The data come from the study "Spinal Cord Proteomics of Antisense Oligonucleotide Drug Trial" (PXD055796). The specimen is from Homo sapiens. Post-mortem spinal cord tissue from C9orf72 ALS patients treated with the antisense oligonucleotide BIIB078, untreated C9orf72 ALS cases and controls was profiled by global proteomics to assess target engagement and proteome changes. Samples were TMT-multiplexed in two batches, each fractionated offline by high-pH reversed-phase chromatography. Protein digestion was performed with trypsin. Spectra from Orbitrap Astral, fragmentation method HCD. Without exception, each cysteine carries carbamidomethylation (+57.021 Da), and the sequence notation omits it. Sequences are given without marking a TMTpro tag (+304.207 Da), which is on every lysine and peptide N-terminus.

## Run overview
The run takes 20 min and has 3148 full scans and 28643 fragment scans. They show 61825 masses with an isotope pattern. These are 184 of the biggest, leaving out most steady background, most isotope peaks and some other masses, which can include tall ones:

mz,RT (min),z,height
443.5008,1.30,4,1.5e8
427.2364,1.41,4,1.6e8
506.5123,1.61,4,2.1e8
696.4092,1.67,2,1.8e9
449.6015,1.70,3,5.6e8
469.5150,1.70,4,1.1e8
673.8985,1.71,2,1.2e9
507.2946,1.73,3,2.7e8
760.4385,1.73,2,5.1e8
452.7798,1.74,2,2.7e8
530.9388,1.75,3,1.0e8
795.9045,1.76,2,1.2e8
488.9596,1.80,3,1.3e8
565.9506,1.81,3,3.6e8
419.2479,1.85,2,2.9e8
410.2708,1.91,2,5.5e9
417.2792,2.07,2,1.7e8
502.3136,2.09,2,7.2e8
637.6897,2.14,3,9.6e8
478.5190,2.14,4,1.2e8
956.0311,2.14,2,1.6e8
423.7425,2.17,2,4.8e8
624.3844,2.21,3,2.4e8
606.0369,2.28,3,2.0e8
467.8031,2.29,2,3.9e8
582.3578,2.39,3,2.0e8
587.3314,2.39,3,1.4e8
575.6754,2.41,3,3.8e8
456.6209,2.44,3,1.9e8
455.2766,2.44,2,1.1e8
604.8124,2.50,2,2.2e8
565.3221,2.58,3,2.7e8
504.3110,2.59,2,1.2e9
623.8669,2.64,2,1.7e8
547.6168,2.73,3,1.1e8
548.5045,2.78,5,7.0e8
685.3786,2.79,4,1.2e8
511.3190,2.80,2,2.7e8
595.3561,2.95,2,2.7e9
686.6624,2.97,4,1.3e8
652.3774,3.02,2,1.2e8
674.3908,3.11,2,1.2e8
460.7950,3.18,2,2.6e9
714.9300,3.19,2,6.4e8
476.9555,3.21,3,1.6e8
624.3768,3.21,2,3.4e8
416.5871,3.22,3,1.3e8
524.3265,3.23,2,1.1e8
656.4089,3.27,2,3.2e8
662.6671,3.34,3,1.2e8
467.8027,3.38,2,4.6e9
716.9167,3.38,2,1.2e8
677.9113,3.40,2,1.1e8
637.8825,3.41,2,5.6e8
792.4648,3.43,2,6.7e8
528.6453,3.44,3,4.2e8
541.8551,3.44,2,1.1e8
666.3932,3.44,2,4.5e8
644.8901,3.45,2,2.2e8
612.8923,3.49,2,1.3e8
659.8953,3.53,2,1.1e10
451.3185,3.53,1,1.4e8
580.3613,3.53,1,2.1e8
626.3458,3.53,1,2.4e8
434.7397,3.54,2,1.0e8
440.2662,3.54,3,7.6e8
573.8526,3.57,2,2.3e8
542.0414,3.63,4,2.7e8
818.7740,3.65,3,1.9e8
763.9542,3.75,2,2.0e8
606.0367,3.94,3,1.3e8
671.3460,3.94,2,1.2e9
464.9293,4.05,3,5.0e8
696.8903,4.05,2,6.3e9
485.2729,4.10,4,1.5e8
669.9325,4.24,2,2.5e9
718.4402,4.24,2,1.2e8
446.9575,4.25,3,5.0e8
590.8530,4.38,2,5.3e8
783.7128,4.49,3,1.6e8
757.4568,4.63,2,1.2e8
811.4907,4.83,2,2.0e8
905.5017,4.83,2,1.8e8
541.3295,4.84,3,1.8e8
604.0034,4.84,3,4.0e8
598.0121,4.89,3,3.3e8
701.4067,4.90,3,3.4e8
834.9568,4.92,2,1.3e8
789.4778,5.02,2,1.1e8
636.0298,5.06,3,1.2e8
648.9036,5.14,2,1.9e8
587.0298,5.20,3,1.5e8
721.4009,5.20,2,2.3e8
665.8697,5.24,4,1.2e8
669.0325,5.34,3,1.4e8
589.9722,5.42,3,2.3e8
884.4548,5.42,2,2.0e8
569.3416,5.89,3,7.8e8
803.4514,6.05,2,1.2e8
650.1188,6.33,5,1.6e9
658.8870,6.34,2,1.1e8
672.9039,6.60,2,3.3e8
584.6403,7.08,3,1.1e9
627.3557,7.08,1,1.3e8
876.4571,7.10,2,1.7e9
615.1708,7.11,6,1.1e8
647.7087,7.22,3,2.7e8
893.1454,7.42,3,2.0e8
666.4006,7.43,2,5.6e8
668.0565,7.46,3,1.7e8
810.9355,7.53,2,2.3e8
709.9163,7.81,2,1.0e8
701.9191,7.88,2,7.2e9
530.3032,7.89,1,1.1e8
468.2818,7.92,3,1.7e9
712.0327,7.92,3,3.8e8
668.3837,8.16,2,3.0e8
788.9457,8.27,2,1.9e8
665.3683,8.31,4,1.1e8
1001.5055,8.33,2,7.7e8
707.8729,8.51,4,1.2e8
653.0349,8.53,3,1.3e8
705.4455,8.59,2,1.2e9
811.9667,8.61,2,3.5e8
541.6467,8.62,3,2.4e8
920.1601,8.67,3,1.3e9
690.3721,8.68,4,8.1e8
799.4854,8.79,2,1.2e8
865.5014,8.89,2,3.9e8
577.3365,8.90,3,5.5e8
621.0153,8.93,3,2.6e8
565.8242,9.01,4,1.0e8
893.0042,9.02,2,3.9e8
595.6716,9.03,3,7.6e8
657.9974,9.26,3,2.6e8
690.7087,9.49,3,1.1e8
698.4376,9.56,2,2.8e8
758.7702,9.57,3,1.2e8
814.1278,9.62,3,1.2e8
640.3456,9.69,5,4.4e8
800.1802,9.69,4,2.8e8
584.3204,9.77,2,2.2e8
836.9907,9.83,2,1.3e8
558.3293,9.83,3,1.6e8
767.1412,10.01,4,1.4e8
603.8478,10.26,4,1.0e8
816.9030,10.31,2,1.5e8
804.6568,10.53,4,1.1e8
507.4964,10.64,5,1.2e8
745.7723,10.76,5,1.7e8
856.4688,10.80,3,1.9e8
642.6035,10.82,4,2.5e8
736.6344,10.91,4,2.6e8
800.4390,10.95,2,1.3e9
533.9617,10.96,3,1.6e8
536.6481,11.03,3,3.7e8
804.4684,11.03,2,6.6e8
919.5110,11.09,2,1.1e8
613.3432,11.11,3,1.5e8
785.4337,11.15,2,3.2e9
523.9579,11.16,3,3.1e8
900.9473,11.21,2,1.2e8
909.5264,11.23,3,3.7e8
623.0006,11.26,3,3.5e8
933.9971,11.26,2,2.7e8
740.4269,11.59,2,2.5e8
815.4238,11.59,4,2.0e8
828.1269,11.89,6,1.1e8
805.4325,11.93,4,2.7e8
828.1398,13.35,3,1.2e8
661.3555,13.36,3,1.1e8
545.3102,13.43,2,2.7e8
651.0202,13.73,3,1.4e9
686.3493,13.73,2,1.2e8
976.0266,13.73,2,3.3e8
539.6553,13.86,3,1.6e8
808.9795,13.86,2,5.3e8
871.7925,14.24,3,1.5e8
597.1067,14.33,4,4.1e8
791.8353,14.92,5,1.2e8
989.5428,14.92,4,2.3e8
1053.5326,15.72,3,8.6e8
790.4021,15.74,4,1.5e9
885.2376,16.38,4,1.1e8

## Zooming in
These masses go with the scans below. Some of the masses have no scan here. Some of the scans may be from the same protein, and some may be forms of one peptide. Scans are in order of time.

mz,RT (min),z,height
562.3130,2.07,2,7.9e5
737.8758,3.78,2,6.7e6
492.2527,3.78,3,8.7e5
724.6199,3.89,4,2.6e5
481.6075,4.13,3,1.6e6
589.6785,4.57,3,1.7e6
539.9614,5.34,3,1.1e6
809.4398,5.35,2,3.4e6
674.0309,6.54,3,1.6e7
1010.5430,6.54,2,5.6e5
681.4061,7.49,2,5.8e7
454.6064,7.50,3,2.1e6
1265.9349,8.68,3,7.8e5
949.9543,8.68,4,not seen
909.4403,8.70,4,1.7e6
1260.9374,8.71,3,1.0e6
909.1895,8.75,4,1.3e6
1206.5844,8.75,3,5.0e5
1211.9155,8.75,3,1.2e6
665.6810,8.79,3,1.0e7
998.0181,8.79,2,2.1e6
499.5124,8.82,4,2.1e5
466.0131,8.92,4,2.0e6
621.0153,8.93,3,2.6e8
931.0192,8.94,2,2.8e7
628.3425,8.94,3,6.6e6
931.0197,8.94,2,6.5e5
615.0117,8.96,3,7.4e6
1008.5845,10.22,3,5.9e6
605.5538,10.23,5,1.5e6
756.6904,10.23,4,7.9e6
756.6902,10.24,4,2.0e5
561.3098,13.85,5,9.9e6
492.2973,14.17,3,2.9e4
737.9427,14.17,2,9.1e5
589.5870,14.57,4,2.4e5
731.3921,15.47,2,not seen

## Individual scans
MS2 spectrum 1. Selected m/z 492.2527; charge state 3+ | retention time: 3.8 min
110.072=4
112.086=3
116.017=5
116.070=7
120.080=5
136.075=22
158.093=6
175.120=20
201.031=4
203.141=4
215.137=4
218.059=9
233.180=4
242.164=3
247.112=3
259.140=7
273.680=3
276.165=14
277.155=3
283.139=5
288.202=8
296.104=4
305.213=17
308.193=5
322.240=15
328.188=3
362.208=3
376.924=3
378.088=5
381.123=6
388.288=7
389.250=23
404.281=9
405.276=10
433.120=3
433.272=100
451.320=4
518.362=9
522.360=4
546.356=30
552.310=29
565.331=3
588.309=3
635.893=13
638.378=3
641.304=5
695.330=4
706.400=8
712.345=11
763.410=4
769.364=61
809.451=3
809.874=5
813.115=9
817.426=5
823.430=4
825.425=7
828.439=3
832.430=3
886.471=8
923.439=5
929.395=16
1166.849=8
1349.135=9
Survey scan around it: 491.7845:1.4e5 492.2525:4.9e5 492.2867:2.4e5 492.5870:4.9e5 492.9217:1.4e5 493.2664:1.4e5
Ranking:
1. QLCGCYLTR	99%
Source protein: Trimethyllysine dioxygenase, mitochondrial (TMLHE, Q9NVH6)
Fragment assignments: 112.086 is imm(R-NH3), 136.075 is imm(Y), 158.093 is y1-NH3, 175.120 is y1, 215.137 is int. LT, 218.059 is int. CG, 259.140 is y2-NH3, 276.165 is y2, 277.155 is int. YL, 305.213 is intact tag, 378.088 is int. CGC, 381.123 is int. GCY, 389.250 is y3, 405.276 is a1, 433.272 is b1, 518.362 is a2, 546.356 is b2, 552.310 is y4, 712.345 is y5, 763.410 is b4, 769.364 is y6, 923.439 is b5, 929.395 is y7

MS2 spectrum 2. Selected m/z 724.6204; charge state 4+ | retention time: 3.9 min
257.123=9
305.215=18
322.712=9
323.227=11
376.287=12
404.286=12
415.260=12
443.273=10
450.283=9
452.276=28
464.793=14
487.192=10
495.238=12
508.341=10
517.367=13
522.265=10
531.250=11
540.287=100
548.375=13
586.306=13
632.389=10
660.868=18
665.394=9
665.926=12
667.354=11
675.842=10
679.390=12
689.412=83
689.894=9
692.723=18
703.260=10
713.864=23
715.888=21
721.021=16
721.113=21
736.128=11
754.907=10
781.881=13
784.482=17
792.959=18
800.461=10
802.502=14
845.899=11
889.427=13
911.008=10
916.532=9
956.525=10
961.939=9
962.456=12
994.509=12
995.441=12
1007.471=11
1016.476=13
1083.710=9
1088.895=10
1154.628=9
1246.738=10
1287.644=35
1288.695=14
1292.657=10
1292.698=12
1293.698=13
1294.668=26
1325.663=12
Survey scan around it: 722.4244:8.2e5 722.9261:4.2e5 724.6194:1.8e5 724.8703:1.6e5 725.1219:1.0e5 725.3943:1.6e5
Ranking:
1. VLDGLTAGSSSASQQQQQQHPPGNR	90%
Source protein: Syntaxin-binding protein 5 (STXBP5, Q5T5C0)
Fragment assignments: 305.215 is intact tag, 376.287 is a1, 404.286 is b1, 517.367 is b2, 540.287 is y5, 632.389 is b3, 689.412 is b4, 784.482 is b5-H2O, 802.502 is b5, 845.899 is y15^2, 889.427 is y16^2, 1292.698 is b11, 1293.698 is b11 iso1

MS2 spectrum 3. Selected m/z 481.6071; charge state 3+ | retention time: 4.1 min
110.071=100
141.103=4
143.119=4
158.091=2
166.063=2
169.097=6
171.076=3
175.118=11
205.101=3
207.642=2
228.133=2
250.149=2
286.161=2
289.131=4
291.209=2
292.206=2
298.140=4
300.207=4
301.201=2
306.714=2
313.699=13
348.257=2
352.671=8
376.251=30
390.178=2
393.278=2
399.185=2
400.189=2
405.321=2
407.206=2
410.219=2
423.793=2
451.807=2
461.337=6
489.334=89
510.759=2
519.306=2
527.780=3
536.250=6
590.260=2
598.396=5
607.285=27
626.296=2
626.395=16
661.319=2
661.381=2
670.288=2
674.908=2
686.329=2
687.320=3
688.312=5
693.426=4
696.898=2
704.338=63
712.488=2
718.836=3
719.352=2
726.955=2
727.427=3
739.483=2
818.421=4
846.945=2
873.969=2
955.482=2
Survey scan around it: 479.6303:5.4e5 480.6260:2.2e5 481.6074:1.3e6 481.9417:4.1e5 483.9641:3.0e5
Ranking:
1. AIHLPAETMR	99%
Source protein: Ubiquitin carboxyl-terminal hydrolase 47 (USP47, Q96K76)
Fragment assignments: 110.071 is imm(H), 141.103 is int. PA-CO, 158.091 is y1-NH3, 169.097 is int. PA, 175.118 is y1, 289.131 is y2-NH3, 298.140 is int. PAE, 313.699 is b3^2, 348.257 is a1, 352.671 is y6^2, 376.251 is b1, 390.178 is y3-NH3, 399.185 is int. PAET, 407.206 is y3, 461.337 is a2, 489.334 is b2, 536.250 is y4, 590.260 is y5-NH3, 598.396 is a3, 607.285 is y5, 626.395 is b3, 686.329 is y6-H2O, 687.320 is y6-NH3, 704.338 is y6, 739.483 is b4

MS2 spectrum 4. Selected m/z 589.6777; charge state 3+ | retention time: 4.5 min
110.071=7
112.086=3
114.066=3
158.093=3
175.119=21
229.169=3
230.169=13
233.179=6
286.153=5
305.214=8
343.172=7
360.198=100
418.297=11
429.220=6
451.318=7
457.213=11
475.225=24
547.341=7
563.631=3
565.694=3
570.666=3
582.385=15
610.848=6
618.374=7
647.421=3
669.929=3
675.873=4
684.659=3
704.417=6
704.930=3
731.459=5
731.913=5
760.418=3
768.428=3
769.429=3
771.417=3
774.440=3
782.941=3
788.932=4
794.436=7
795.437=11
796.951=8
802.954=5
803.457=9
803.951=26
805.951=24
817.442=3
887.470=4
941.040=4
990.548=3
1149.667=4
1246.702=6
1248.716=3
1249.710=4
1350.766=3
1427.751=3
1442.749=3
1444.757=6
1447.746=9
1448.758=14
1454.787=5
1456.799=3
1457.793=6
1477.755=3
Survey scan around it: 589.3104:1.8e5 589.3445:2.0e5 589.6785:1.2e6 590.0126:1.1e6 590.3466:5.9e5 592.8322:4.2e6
Ranking:
1. LEALKEN[Deamidated]GGAR	99%
Source protein: Apolipoprotein A-I (APOA1, P02647)
Fragment assignments: 112.086 is imm(R-NH3), 158.093 is y1-NH3, 175.119 is y1, 286.153 is y3-NH3, 305.214 is intact tag, 343.172 is y4-NH3, 360.198 is y4, 418.297 is b1, 475.225 is y5, 547.341 is b2, 582.385 is b5^2, 610.848 is y9^2, 618.374 is b3, 704.417 is b7^2, 731.459 is b4, 796.951 is b10^2, 1149.667 is y8

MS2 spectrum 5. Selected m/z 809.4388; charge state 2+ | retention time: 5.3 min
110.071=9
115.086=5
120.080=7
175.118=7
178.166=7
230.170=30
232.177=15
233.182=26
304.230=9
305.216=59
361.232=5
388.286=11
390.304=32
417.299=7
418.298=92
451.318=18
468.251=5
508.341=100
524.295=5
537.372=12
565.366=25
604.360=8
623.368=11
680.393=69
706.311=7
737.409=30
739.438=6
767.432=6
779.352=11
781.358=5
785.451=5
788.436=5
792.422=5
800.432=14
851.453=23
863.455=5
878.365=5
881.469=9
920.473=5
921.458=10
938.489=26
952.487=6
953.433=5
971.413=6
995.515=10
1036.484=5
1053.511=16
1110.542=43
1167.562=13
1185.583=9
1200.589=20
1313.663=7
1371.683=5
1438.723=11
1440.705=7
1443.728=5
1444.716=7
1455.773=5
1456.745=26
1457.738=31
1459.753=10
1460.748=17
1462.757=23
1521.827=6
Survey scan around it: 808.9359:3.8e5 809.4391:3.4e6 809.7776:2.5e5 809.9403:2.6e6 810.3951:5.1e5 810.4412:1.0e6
Ranking:
1. LFDSNNDGK	99%
Source protein: Calbindin (CALB1, P05937)
Fragment assignments: 120.080 is imm(F), 305.216 is intact tag, 390.304 is a1, 418.298 is b1, 451.318 is y1, 508.341 is y2, 537.372 is a2, 565.366 is b2, 623.368 is y3, 680.393 is b3, 737.409 is y4, 767.432 is b4, 800.432 is precursor-H2O^2, 851.453 is y5, 863.455 is b5-H2O, 881.469 is b5, 920.473 is y6-H2O, 921.458 is y6-NH3, 938.489 is y6, 995.515 is b6, 1036.484 is y7-NH3, 1053.511 is y7, 1110.542 is b7, 1167.562 is b8, 1200.589 is y8

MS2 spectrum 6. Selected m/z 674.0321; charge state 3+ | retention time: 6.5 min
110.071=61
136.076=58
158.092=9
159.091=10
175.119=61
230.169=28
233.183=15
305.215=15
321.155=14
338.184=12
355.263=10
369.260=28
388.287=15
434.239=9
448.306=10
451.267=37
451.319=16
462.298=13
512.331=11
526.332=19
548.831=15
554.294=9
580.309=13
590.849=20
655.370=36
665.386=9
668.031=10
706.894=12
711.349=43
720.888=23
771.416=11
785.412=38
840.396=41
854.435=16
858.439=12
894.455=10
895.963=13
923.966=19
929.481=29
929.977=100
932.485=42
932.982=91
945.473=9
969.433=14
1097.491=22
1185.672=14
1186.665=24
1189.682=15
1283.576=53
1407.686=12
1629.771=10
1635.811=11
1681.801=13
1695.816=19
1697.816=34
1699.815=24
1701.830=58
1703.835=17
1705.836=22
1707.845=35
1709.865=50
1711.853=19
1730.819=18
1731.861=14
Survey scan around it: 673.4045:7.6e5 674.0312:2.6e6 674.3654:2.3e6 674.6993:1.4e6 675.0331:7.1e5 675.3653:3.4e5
Ranking:
1. KWQEEMELYR	99%
Source protein: Apolipoprotein A-I (APOA1, P02647)
Fragment assignments: 136.076 is imm(Y), 158.092 is y1-NH3, 159.091 is imm(W), 175.119 is y1, 305.215 is intact tag, 321.155 is y2-NH3, 338.184 is y2, 369.260 is b1^2, 434.239 is y3-NH3, 451.267 is y3, 462.298 is b2^2, 526.332 is b3^2, 580.309 is y4, 590.849 is b4^2, 655.370 is b5^2, 668.031 is precursor-H2O^3, 711.349 is y5, 720.888 is b6^2, 785.412 is b7^2, 840.396 is y6, 969.433 is y7, 1097.491 is y8, 1283.576 is y9

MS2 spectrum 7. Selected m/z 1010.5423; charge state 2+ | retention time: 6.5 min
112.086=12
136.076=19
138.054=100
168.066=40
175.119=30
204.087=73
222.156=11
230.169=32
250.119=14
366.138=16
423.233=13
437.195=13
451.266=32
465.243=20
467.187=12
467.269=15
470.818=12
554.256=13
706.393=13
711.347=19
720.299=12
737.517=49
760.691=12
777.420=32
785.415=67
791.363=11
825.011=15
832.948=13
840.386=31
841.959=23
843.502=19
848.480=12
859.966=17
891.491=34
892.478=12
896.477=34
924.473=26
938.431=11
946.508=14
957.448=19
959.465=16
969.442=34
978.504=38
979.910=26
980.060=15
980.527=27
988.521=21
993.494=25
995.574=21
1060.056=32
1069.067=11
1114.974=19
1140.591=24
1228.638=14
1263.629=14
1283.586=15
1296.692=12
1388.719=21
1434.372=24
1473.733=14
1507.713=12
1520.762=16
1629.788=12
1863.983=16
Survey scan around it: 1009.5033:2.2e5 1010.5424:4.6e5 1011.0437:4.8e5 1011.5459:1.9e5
Same neutral mass as scan 6, at another charge and at about the same time. The peaks in common include that scan's b7^2, y1, y3, y5, y6, y7 and y9.
Ranking:
1. KWQEEMELYR	99%
Source protein: Apolipoprotein A-I (APOA1, P02647)
Fragment assignments: 112.086 is imm(R-NH3), 136.076 is imm(Y), 175.119 is y1, 451.266 is y3, 711.347 is y5, 737.517 is b1, 785.415 is b7^2, 832.948 is b8-H2O^2, 840.386 is y6, 841.959 is b8^2, 969.442 is y7, 1283.586 is y9

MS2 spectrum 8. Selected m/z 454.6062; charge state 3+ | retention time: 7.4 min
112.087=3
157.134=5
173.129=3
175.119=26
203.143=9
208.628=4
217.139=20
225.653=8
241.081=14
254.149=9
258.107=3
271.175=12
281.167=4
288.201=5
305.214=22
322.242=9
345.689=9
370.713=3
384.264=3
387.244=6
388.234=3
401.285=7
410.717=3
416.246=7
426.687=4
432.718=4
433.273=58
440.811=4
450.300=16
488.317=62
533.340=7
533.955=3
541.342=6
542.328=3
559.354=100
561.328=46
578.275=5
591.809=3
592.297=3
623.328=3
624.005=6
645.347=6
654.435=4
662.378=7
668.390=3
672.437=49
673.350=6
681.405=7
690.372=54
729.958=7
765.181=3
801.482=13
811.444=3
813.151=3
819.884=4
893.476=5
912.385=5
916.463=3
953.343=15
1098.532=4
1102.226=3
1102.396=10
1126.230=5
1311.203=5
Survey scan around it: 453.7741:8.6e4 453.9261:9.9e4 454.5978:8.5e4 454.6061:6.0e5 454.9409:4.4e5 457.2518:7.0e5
Ranking:
1. QQELASLLR	99%
Source protein: Pre-B-cell leukemia transcription factor-interacting protein 1 (PBXIP1, Q96AQ6)
Fragment assignments: 112.087 is imm(R-NH3), 175.119 is y1, 258.107 is int. QE, 271.175 is y2-NH3, 288.201 is y2, 305.214 is intact tag, 384.264 is y3-NH3, 401.285 is y3, 433.273 is b1, 488.317 is y4, 533.340 is a2, 541.342 is y5-H2O, 542.328 is y5-NH3, 559.354 is y5, 561.328 is b2, 654.435 is y6-H2O, 662.378 is a3, 672.437 is y6, 673.350 is b3-NH3, 681.405 is precursor^2, 690.372 is b3, 801.482 is y7

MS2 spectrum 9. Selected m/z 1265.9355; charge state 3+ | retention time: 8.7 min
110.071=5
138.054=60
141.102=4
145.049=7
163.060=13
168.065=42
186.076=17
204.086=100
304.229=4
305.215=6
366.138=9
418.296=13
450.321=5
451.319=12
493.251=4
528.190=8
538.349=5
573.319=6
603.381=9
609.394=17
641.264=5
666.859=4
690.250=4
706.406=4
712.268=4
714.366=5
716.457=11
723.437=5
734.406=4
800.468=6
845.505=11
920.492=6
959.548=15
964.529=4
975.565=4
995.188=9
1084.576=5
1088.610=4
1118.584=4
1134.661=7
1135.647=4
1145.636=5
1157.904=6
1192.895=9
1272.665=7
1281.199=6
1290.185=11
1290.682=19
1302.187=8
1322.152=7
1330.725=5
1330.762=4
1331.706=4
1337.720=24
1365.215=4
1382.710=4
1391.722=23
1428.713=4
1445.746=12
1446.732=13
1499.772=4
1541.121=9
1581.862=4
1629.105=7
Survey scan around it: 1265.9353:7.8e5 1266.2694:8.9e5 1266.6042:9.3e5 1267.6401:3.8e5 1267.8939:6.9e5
Ranking:
1. LQGLENWGQDPGVSAN[Glycan:HexNAc2Hex5]ASK	90%
Source protein: Pre-B-cell leukemia transcription factor-interacting protein 1 (PBXIP1, Q96AQ6)
Fragment assignments: 138.054 is oxonium HexNAc fragment, 168.065 is oxonium HexNAc-2H2O, 186.076 is oxonium HexNAc-H2O, 204.086 is oxonium HexNAc, 305.215 is intact tag, 366.138 is oxonium HexHexNAc, 418.296 is b1, 451.319 is y1, 528.190 is oxonium Hex2HexNAc, 538.349 is y2, 603.381 is b3, 609.394 is y3, 706.406 is y4-NH3, 716.457 is b4, 723.437 is y4, 845.505 is b5, 959.548 is b6, 1134.661 is y9, 1145.636 is b7, 1157.904 is Y5^3, 1290.185 is Y0^2, 1290.682 is Y0^2 iso1, 1330.725 is b9, 1391.722 is Y1^2, 1428.713 is b10-NH3, 1445.746 is b10

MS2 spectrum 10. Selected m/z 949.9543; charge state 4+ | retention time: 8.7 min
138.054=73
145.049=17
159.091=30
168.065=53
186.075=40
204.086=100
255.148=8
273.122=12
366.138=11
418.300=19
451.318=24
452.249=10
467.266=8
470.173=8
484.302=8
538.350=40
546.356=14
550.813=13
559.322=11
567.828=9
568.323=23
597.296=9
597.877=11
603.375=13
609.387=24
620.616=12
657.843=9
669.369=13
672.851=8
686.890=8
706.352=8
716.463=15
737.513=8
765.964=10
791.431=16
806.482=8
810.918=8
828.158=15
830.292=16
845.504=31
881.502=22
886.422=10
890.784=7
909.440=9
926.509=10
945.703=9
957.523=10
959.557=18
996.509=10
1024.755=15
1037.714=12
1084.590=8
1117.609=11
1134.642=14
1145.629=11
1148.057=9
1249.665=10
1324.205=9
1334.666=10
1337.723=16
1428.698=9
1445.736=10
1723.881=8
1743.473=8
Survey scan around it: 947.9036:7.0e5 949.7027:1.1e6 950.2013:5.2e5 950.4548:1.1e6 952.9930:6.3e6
Ranking: unidentified

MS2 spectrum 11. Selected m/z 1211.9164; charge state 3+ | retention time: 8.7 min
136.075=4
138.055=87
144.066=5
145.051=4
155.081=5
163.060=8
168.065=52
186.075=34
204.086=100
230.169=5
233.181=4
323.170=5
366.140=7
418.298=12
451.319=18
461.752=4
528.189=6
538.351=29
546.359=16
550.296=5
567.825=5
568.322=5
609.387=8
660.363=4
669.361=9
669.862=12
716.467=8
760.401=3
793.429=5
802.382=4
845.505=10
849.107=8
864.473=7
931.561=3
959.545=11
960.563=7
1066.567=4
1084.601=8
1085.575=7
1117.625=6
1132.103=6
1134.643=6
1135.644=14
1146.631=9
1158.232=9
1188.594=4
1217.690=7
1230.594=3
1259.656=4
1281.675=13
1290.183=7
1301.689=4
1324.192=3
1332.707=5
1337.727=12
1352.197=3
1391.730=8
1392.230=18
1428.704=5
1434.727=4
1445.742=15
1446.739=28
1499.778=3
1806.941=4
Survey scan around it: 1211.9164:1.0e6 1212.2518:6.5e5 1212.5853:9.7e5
Ranking:
1. LQGLENWGQDPGVSANASK with an N-glycan of about 1054 Da, composition not settled	90%
Source protein: Pre-B-cell leukemia transcription factor-interacting protein 1 (PBXIP1, Q96AQ6)
Fragment assignments: 138.055 is oxonium HexNAc fragment, 144.066 is oxonium HexNAc fragment, 155.081 is int. PG, 168.065 is oxonium HexNAc-2H2O, 186.075 is oxonium HexNAc-H2O, 204.086 is oxonium HexNAc, 366.140 is oxonium HexHexNAc, 418.298 is b1, 451.319 is y1, 528.189 is oxonium Hex2HexNAc, 538.351 is y2, 546.359 is b2, 567.825 is y9^2, 568.322 is y9^2 iso1, 609.387 is y3, 716.467 is b4, 845.505 is b5, 864.473 is y6-NH3, 959.545 is b6, 1117.625 is y9-NH3, 1134.643 is y9, 1290.183 is Y0^2, 1391.730 is Y1^2, 1392.230 is Y1^2 iso1, 1428.704 is b10-NH3, 1445.742 is b10

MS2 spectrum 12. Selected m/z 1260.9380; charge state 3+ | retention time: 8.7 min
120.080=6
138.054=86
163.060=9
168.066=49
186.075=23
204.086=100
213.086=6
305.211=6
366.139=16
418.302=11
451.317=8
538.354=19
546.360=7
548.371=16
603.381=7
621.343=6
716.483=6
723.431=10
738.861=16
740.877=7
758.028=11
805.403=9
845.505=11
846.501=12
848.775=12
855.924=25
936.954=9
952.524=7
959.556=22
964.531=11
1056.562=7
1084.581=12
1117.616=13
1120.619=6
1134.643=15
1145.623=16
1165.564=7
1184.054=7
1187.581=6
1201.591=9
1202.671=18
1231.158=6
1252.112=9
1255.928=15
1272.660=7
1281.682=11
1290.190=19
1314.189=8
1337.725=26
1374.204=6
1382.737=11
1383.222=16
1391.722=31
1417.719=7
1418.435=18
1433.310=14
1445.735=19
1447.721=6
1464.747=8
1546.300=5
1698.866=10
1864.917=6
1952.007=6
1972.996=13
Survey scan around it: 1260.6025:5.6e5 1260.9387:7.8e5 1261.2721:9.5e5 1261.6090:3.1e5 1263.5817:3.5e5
Ranking:
1. LQGLENWGQDPGVSAN[Glycan:HexNAc2Hex4Fuc1]ASK picked at isotope +1	90%
Source protein: Pre-B-cell leukemia transcription factor-interacting protein 1 (PBXIP1, Q96AQ6)
Fragment assignments: 138.054 is oxonium HexNAc fragment, 168.066 is oxonium HexNAc-2H2O, 186.075 is oxonium HexNAc-H2O, 204.086 is oxonium HexNAc, 213.086 is int. DP, 366.139 is oxonium HexHexNAc, 418.302 is b1, 451.317 is y1, 538.354 is y2, 546.360 is b2, 603.381 is b3, 723.431 is y4, 845.505 is b5, 846.501 is b5 iso1, 959.556 is b6, 1117.616 is y9-NH3, 1134.643 is y9, 1145.623 is b7, 1202.671 is b8, 1290.190 is Y0^2, 1391.722 is Y1^2, 1417.719 is y12-NH3, 1445.735 is b10, 1464.747 is Y1+Fuc^2, 1698.866 is b13

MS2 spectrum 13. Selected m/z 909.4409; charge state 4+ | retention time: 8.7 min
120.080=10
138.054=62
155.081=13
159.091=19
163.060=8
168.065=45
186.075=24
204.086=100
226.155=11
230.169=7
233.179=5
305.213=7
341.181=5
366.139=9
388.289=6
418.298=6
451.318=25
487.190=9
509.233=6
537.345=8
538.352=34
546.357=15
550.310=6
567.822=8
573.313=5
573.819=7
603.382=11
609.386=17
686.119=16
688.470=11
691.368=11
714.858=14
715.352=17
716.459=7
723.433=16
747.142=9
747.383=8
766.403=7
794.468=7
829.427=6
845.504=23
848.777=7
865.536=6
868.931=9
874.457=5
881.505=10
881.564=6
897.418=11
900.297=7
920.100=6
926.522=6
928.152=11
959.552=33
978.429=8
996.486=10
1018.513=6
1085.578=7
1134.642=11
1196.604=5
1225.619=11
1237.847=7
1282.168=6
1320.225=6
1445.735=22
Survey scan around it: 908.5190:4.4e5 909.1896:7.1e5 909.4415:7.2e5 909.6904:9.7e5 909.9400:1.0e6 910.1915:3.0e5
Ranking:
1. LQGLENWGQDPGVSAN[Glycan:HexNAc2Hex4]ASK picked at isotope +1	90%
Source protein: Pre-B-cell leukemia transcription factor-interacting protein 1 (PBXIP1, Q96AQ6)
Fragment assignments: 138.054 is oxonium HexNAc fragment, 155.081 is int. PG, 159.091 is imm(W), 168.065 is oxonium HexNAc-2H2O, 186.075 is oxonium HexNAc-H2O, 204.086 is oxonium HexNAc, 305.213 is intact tag, 341.181 is int. PGVS, 366.139 is oxonium HexHexNAc, 418.298 is b1, 451.318 is y1, 487.190 is int. ENWG, 538.352 is y2, 546.357 is b2, 567.822 is y9^2, 603.382 is b3, 609.386 is y3, 688.470 is a4, 716.459 is b4, 723.433 is y4, 747.142 is Y2^4, 794.468 is y5, 845.504 is b5, 881.505 is y6, 928.152 is Y1^3, 959.552 is b6, 1134.642 is y9, 1445.735 is b10

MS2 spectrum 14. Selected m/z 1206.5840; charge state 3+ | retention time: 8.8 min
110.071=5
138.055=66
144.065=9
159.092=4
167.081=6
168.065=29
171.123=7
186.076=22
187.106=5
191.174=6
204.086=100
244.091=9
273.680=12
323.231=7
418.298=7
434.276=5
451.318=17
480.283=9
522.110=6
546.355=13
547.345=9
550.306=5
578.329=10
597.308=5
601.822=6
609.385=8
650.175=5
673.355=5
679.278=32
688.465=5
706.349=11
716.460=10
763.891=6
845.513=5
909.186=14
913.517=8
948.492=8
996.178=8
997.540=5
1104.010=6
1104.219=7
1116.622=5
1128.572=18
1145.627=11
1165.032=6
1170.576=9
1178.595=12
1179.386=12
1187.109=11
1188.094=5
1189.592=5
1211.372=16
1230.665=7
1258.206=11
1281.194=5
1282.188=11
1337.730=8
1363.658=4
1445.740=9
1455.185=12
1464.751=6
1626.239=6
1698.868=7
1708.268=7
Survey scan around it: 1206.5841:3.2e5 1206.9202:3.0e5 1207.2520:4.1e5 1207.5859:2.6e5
Ranking: not identified

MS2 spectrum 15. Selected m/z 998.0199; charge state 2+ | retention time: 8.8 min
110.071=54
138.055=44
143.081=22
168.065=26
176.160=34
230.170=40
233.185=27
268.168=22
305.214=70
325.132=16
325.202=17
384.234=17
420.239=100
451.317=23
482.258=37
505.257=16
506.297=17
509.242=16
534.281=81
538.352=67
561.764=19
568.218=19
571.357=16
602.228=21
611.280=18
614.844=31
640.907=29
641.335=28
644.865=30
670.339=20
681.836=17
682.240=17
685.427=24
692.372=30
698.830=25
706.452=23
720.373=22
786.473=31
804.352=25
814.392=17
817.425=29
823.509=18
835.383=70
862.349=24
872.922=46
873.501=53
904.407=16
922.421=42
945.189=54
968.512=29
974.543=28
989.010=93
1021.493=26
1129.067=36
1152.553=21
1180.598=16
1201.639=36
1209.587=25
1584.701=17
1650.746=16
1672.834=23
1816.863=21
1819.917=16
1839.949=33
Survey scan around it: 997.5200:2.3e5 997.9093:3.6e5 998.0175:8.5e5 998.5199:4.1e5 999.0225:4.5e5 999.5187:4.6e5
Ranking:
1. DNWDSVTSTFSK	99%
Source protein: Apolipoprotein A-I (APOA1, P02647)
Fragment assignments: 305.214 is intact tag, 420.239 is b1, 451.317 is y1, 506.297 is a2, 534.281 is b2, 538.352 is y2, 685.427 is y3, 692.372 is a3, 720.373 is b3, 786.473 is y4, 835.383 is b4, 873.501 is y5, 904.407 is b5-H2O, 922.421 is b5, 974.543 is y6, 989.010 is precursor-H2O^2, 1021.493 is b6, 1209.587 is b8

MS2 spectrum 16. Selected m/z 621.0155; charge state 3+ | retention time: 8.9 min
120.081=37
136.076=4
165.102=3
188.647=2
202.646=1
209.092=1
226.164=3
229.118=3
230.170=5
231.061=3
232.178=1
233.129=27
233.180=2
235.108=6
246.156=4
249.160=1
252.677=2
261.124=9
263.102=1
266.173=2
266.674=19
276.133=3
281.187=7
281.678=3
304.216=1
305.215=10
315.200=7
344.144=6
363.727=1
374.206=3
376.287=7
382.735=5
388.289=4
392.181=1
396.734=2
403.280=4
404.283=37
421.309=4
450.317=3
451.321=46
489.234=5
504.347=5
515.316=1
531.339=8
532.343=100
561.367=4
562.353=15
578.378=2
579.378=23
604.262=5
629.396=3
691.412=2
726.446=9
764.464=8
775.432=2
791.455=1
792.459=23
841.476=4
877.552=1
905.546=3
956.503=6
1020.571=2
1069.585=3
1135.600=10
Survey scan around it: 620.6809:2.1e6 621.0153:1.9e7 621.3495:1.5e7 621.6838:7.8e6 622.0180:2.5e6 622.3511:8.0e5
Ranking:
1. VQPYLDDFQK	99%
Source protein: Apolipoprotein A-I (APOA1, P02647)
Fragment assignments: 120.081 is imm(F), 136.076 is imm(Y), 226.164 is y1^2, 229.118 is int. LD, 231.061 is int. DD, 233.129 is int. PY-CO, 235.108 is int. DF-CO, 261.124 is int. PY, 263.102 is int. DF, 276.133 is int. FQ, 281.678 is y2-NH3^2, 305.215 is intact tag, 344.144 is int. LDD, 363.727 is y3^2, 374.206 is int. PYL, 376.287 is a1, 392.181 is int. YLD, 404.283 is b1, 451.321 is y1, 489.234 is int. PYLD, 504.347 is a2, 515.316 is b2-NH3, 532.343 is b2, 561.367 is y2-H2O, 562.353 is y2-NH3, 579.378 is y2, 604.262 is int. PYLDD, 629.396 is b3, 726.446 is y3, 764.464 is a4, 775.432 is b4-NH3, 792.459 is b4, 841.476 is y4, 877.552 is a5, 905.546 is b5, 956.503 is y5, 1020.571 is b6, 1069.585 is y6, 1135.600 is b7

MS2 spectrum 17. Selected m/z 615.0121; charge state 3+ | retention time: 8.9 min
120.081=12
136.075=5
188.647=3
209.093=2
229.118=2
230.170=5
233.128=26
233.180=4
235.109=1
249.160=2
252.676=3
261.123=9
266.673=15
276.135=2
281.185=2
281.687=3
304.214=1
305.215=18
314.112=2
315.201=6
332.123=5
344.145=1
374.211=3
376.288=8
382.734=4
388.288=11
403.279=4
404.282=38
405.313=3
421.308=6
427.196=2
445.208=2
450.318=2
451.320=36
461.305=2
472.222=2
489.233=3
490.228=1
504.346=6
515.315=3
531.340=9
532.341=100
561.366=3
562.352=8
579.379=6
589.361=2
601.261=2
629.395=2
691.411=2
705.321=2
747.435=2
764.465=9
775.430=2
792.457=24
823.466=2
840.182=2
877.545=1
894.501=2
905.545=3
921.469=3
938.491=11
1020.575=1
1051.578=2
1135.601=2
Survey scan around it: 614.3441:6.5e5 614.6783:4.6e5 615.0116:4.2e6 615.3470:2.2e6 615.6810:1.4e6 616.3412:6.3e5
Ranking: unknown

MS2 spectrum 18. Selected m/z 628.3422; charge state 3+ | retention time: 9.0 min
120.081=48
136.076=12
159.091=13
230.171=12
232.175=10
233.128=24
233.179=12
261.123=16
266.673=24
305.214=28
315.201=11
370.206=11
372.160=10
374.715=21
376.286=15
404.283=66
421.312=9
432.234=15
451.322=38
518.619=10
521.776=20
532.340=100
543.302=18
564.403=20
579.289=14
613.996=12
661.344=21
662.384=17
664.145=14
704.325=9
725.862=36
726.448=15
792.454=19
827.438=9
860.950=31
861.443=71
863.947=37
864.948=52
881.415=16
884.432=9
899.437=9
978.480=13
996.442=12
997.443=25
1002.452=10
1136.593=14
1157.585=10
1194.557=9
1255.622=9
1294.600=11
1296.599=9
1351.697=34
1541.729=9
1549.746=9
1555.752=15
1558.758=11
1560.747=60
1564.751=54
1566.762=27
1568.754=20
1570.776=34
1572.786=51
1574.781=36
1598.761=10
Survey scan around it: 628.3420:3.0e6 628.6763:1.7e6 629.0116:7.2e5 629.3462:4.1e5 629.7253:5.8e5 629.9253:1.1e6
Relative to scan 16, the neutral mass is about 21.98 Da heavier. Recurring here: scan 16's b1, b2, b4, y1 and y3. Moved by the same mass: that scan's b7 to 1157.585, y5 to 978.480.
Ranking:
1. VQPYLDDFQK + a sodium ion in place of a proton (+21.982 Da) (site open)	90%
Source protein: Apolipoprotein A-I (APOA1, P02647)
Fragment assignments: 120.081 is imm(F), 136.076 is imm(Y), 305.214 is intact tag, 376.286 is a1, 404.283 is b1, 451.322 is y1, 532.340 is b2, 726.448 is y3, 792.454 is b4, 978.480 is y5, 1157.585 is b7, 1351.697 is y8

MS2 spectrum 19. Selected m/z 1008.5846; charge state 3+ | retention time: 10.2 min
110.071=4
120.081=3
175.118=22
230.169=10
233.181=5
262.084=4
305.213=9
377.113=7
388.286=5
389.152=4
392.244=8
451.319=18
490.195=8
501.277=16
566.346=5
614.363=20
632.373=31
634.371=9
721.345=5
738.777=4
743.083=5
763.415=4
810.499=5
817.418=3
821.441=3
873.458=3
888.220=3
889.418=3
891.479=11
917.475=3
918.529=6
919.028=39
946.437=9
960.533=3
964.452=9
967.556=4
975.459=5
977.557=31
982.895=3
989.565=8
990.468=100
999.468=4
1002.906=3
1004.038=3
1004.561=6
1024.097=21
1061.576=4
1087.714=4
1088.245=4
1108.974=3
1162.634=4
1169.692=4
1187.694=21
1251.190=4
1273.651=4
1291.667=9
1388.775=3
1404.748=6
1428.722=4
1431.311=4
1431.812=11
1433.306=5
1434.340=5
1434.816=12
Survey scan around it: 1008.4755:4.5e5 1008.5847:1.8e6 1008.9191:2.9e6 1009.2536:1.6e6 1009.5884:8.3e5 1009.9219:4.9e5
Ranking:
1. SIEEQLGTEIKPIPSNIDK	99%
Source protein: Probable ATP-dependent RNA helicase DDX6 (DDX6, P26196)
Fragment assignments: 305.213 is intact tag, 392.244 is b1, 451.319 is y1, 566.346 is y2, 634.371 is b3, 763.415 is b4, 810.499 is y9^2, 873.458 is b5-H2O, 891.479 is b5, 919.028 is b11^2, 960.533 is y6-NH3, 967.556 is b12^2, 977.557 is y6, 1002.906 is precursor-NH3^3, 1004.561 is b6, 1024.097 is b13^2, 1061.576 is b7, 1162.634 is b8, 1169.692 is y8-H2O, 1187.694 is y8, 1273.651 is b9-H2O, 1291.667 is b9, 1404.748 is b10

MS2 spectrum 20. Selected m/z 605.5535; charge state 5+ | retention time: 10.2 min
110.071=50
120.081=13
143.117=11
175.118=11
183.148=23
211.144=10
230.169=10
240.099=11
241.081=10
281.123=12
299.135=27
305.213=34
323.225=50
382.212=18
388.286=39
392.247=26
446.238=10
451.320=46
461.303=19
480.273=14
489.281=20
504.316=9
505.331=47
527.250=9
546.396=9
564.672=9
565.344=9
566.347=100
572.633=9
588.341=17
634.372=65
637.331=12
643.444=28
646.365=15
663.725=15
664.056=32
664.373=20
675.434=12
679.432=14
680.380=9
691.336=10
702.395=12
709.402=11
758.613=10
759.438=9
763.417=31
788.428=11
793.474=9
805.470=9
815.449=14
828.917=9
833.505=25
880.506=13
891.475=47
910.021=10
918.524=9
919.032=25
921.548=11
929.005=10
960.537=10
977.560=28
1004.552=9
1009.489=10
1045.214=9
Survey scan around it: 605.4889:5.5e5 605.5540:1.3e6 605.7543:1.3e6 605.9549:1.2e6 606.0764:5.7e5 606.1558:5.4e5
Same neutral mass as scan 19, in a different charge state and at about the same time. Recurring here: that scan's b3, b4, b5, b6, b11^2, y1, y2 and y6.
Ranking:
1. SIEEQLGTEIKPIPSNIDK	99%
Source protein: Probable ATP-dependent RNA helicase DDX6 (DDX6, P26196)
Fragment assignments: 183.148 is int. PI-CO, 211.144 is int. PI, 281.123 is int. PSN-H2O, 299.135 is int. PSN, 305.213 is intact tag, 392.247 is b1, 451.320 is y1, 489.281 is y6^2, 505.331 is b2, 527.250 is int. PSNID, 546.396 is int. IK, 566.347 is y2, 634.372 is b3, 643.444 is int. IKP, 675.434 is int. EIK, 679.432 is y3, 763.417 is b4, 793.474 is y4, 880.506 is y5, 891.475 is b5, 910.021 is b11-H2O^2, 919.032 is b11^2, 960.537 is y6-NH3, 977.560 is y6, 1004.552 is b6

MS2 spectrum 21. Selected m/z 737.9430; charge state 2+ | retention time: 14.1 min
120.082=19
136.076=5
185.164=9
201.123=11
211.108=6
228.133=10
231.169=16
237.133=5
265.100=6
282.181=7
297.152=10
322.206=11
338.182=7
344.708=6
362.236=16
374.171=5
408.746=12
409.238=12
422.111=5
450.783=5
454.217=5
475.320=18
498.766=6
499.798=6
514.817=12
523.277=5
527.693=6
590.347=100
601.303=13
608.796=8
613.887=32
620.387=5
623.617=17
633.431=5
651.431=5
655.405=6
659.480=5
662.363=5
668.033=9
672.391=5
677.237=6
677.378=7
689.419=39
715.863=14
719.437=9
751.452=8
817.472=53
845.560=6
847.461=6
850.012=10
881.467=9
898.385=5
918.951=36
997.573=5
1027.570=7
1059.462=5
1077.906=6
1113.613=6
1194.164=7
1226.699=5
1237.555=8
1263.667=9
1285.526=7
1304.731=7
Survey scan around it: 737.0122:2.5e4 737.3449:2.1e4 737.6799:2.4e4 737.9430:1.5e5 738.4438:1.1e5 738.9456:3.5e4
Ranking:
1. GIDVQQVSLVI	99%
Source protein: Eukaryotic initiation factor 4A-II (EIF4A2, Q14240) (or a close relative)
Fragment assignments: 231.169 is y2, 362.236 is b1, 475.320 is b2, 590.347 is b3, 689.419 is b4, 817.472 is b5, 1027.570 is b7-NH3, 1113.613 is b8-H2O, 1226.699 is b9-H2O

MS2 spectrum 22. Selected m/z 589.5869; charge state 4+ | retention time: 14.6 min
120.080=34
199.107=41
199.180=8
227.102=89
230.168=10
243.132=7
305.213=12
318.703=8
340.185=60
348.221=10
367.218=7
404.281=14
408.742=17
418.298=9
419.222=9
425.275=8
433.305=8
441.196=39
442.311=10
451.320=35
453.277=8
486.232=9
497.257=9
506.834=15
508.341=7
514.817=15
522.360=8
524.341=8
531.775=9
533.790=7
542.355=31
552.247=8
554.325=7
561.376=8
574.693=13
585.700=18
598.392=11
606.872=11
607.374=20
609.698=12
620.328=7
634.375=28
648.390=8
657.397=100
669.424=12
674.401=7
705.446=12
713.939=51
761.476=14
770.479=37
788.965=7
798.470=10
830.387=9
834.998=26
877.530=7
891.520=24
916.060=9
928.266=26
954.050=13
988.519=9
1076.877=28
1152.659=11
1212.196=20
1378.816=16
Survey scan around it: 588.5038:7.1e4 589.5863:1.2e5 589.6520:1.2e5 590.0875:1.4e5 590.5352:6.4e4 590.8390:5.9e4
Ranking:
1. LSEISGIPLDDIEFAK	90%
Source protein: Ubiquitin carboxyl-terminal hydrolase 47 (USP47, Q96K76)
Fragment assignments: 120.080 is imm(F), 305.213 is intact tag, 418.298 is b1, 451.320 is y1, 522.360 is y2, 634.375 is b3, 669.424 is y3, 798.470 is y4, 891.520 is b6

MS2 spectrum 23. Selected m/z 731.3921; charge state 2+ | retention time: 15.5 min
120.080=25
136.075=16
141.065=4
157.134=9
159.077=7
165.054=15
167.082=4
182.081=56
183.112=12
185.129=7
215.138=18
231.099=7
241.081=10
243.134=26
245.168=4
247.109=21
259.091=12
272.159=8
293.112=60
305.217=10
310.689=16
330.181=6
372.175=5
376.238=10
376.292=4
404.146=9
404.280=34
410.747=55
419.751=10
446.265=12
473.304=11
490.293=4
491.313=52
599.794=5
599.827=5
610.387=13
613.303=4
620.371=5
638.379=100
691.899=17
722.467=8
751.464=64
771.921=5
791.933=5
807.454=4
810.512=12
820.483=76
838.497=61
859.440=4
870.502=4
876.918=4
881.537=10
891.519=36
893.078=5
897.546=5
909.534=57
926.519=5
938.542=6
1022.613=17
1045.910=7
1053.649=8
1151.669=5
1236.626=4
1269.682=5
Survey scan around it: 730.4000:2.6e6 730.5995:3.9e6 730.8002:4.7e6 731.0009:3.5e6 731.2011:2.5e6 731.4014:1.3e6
Ranking:
1. VSFLSALEEY	99%
Source protein: Apolipoprotein A-I (APOA1, P02647)
Fragment assignments: 120.080 is imm(F), 136.075 is imm(Y), 141.065 is int. SA-H2O, 157.134 is int. AL-CO, 159.077 is int. SA, 182.081 is y1, 185.129 is int. AL, 215.138 is int. LE-CO, 231.099 is int. EE-CO, 241.081 is int. EE-H2O, 243.134 is int. LE, 259.091 is int. EE, 272.159 is int. LSA, 293.112 is y2-H2O, 372.175 is int. LEE, 376.292 is a1, 404.280 is b1, 473.304 is b2-H2O, 491.313 is b2, 610.387 is a3, 620.371 is b3-H2O, 638.379 is b3, 751.464 is b4, 820.483 is b5-H2O, 838.497 is b5, 881.537 is a6, 891.519 is b6-H2O, 909.534 is b6, 1022.613 is b7, 1151.669 is b8

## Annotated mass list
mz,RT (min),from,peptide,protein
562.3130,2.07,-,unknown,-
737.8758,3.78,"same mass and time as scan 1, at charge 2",QLCGCYLTR,TMLHE
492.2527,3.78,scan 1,QLCGCYLTR,TMLHE
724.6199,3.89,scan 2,VLDGLTAGSSSASQQQQQQHPPGNR,STXBP5
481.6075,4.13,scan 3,AIHLPAETMR,USP47
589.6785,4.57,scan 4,LEALKEN[Deamidated]GGAR,APOA1
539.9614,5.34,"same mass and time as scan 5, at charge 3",LFDSNNDGK,CALB1
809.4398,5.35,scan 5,LFDSNNDGK,CALB1
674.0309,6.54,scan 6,KWQEEMELYR,APOA1
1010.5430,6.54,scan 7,KWQEEMELYR,APOA1
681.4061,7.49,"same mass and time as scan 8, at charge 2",QQELASLLR,PBXIP1
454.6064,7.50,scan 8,QQELASLLR,PBXIP1
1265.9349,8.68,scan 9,LQGLENWGQDPGVSAN[Glycan:HexNAc2Hex5]ASK,PBXIP1
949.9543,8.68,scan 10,unknown,-
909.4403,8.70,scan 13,LQGLENWGQDPGVSAN[Glycan:HexNAc2Hex4]ASK picked at isotope +1,PBXIP1
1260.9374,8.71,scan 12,LQGLENWGQDPGVSAN[Glycan:HexNAc2Hex4Fuc1]ASK picked at isotope +1,PBXIP1
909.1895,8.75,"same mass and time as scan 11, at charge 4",LQGLENWGQDPGVSANASK carrying about 1054 Da of N-glycan of unsettled composition,PBXIP1
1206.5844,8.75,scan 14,unknown,-
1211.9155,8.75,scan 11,"LQGLENWGQDPGVSANASK with an N-glycan of about 1054 Da, composition not settled",PBXIP1
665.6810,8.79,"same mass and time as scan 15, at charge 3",DNWDSVTSTFSK,APOA1
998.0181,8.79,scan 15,DNWDSVTSTFSK,APOA1
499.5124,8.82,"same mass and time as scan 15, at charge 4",DNWDSVTSTFSK,APOA1
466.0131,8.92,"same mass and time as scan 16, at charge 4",VQPYLDDFQK,APOA1
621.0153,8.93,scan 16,VQPYLDDFQK,APOA1
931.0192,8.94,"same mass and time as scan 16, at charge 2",VQPYLDDFQK,APOA1
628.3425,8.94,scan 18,VQPYLDDFQK + a sodium ion in place of a proton (+21.982 Da) (site open),APOA1
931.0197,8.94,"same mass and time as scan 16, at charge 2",VQPYLDDFQK,APOA1
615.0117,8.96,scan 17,unknown,-
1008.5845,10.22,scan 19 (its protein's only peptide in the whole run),SIEEQLGTEIKPIPSNIDK,DDX6 (rests on one peptide)
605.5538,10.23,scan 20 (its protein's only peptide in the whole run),SIEEQLGTEIKPIPSNIDK,DDX6 (rests on one peptide)
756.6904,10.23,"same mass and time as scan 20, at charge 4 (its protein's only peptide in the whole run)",SIEEQLGTEIKPIPSNIDK,DDX6 (rests on one peptide)
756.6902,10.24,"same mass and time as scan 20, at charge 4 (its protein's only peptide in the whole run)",SIEEQLGTEIKPIPSNIDK,DDX6 (rests on one peptide)
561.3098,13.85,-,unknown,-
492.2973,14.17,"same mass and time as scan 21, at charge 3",GIDVQQVSLVI,EIF4A2 (or a close relative)
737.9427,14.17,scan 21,GIDVQQVSLVI,EIF4A2 (or a close relative)
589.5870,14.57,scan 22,LSEISGIPLDDIEFAK,USP47
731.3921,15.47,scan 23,VSFLSALEEY,APOA1

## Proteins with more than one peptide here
- Scans 3 and 22: 2 peptides of Ubiquitin carboxyl-terminal hydrolase 47 (USP47, Q96K76). These scans cover residues 752-761 and 1259-1274 of its 1375 residues.
- Scans 4, 6, 7, 15, 16, 18 and 23: 5 peptides of Apolipoprotein A-I (APOA1, P02647). These scans cover residues 72-83, 121-140, 202-212 and 251-260 of its 267 residues.
- Scans 8, 9, 11, 12 and 13: 2 peptides of Pre-B-cell leukemia transcription factor-interacting protein 1 (PBXIP1, Q96AQ6). These scans cover residues 440-458 and 612-620 of its 731 residues.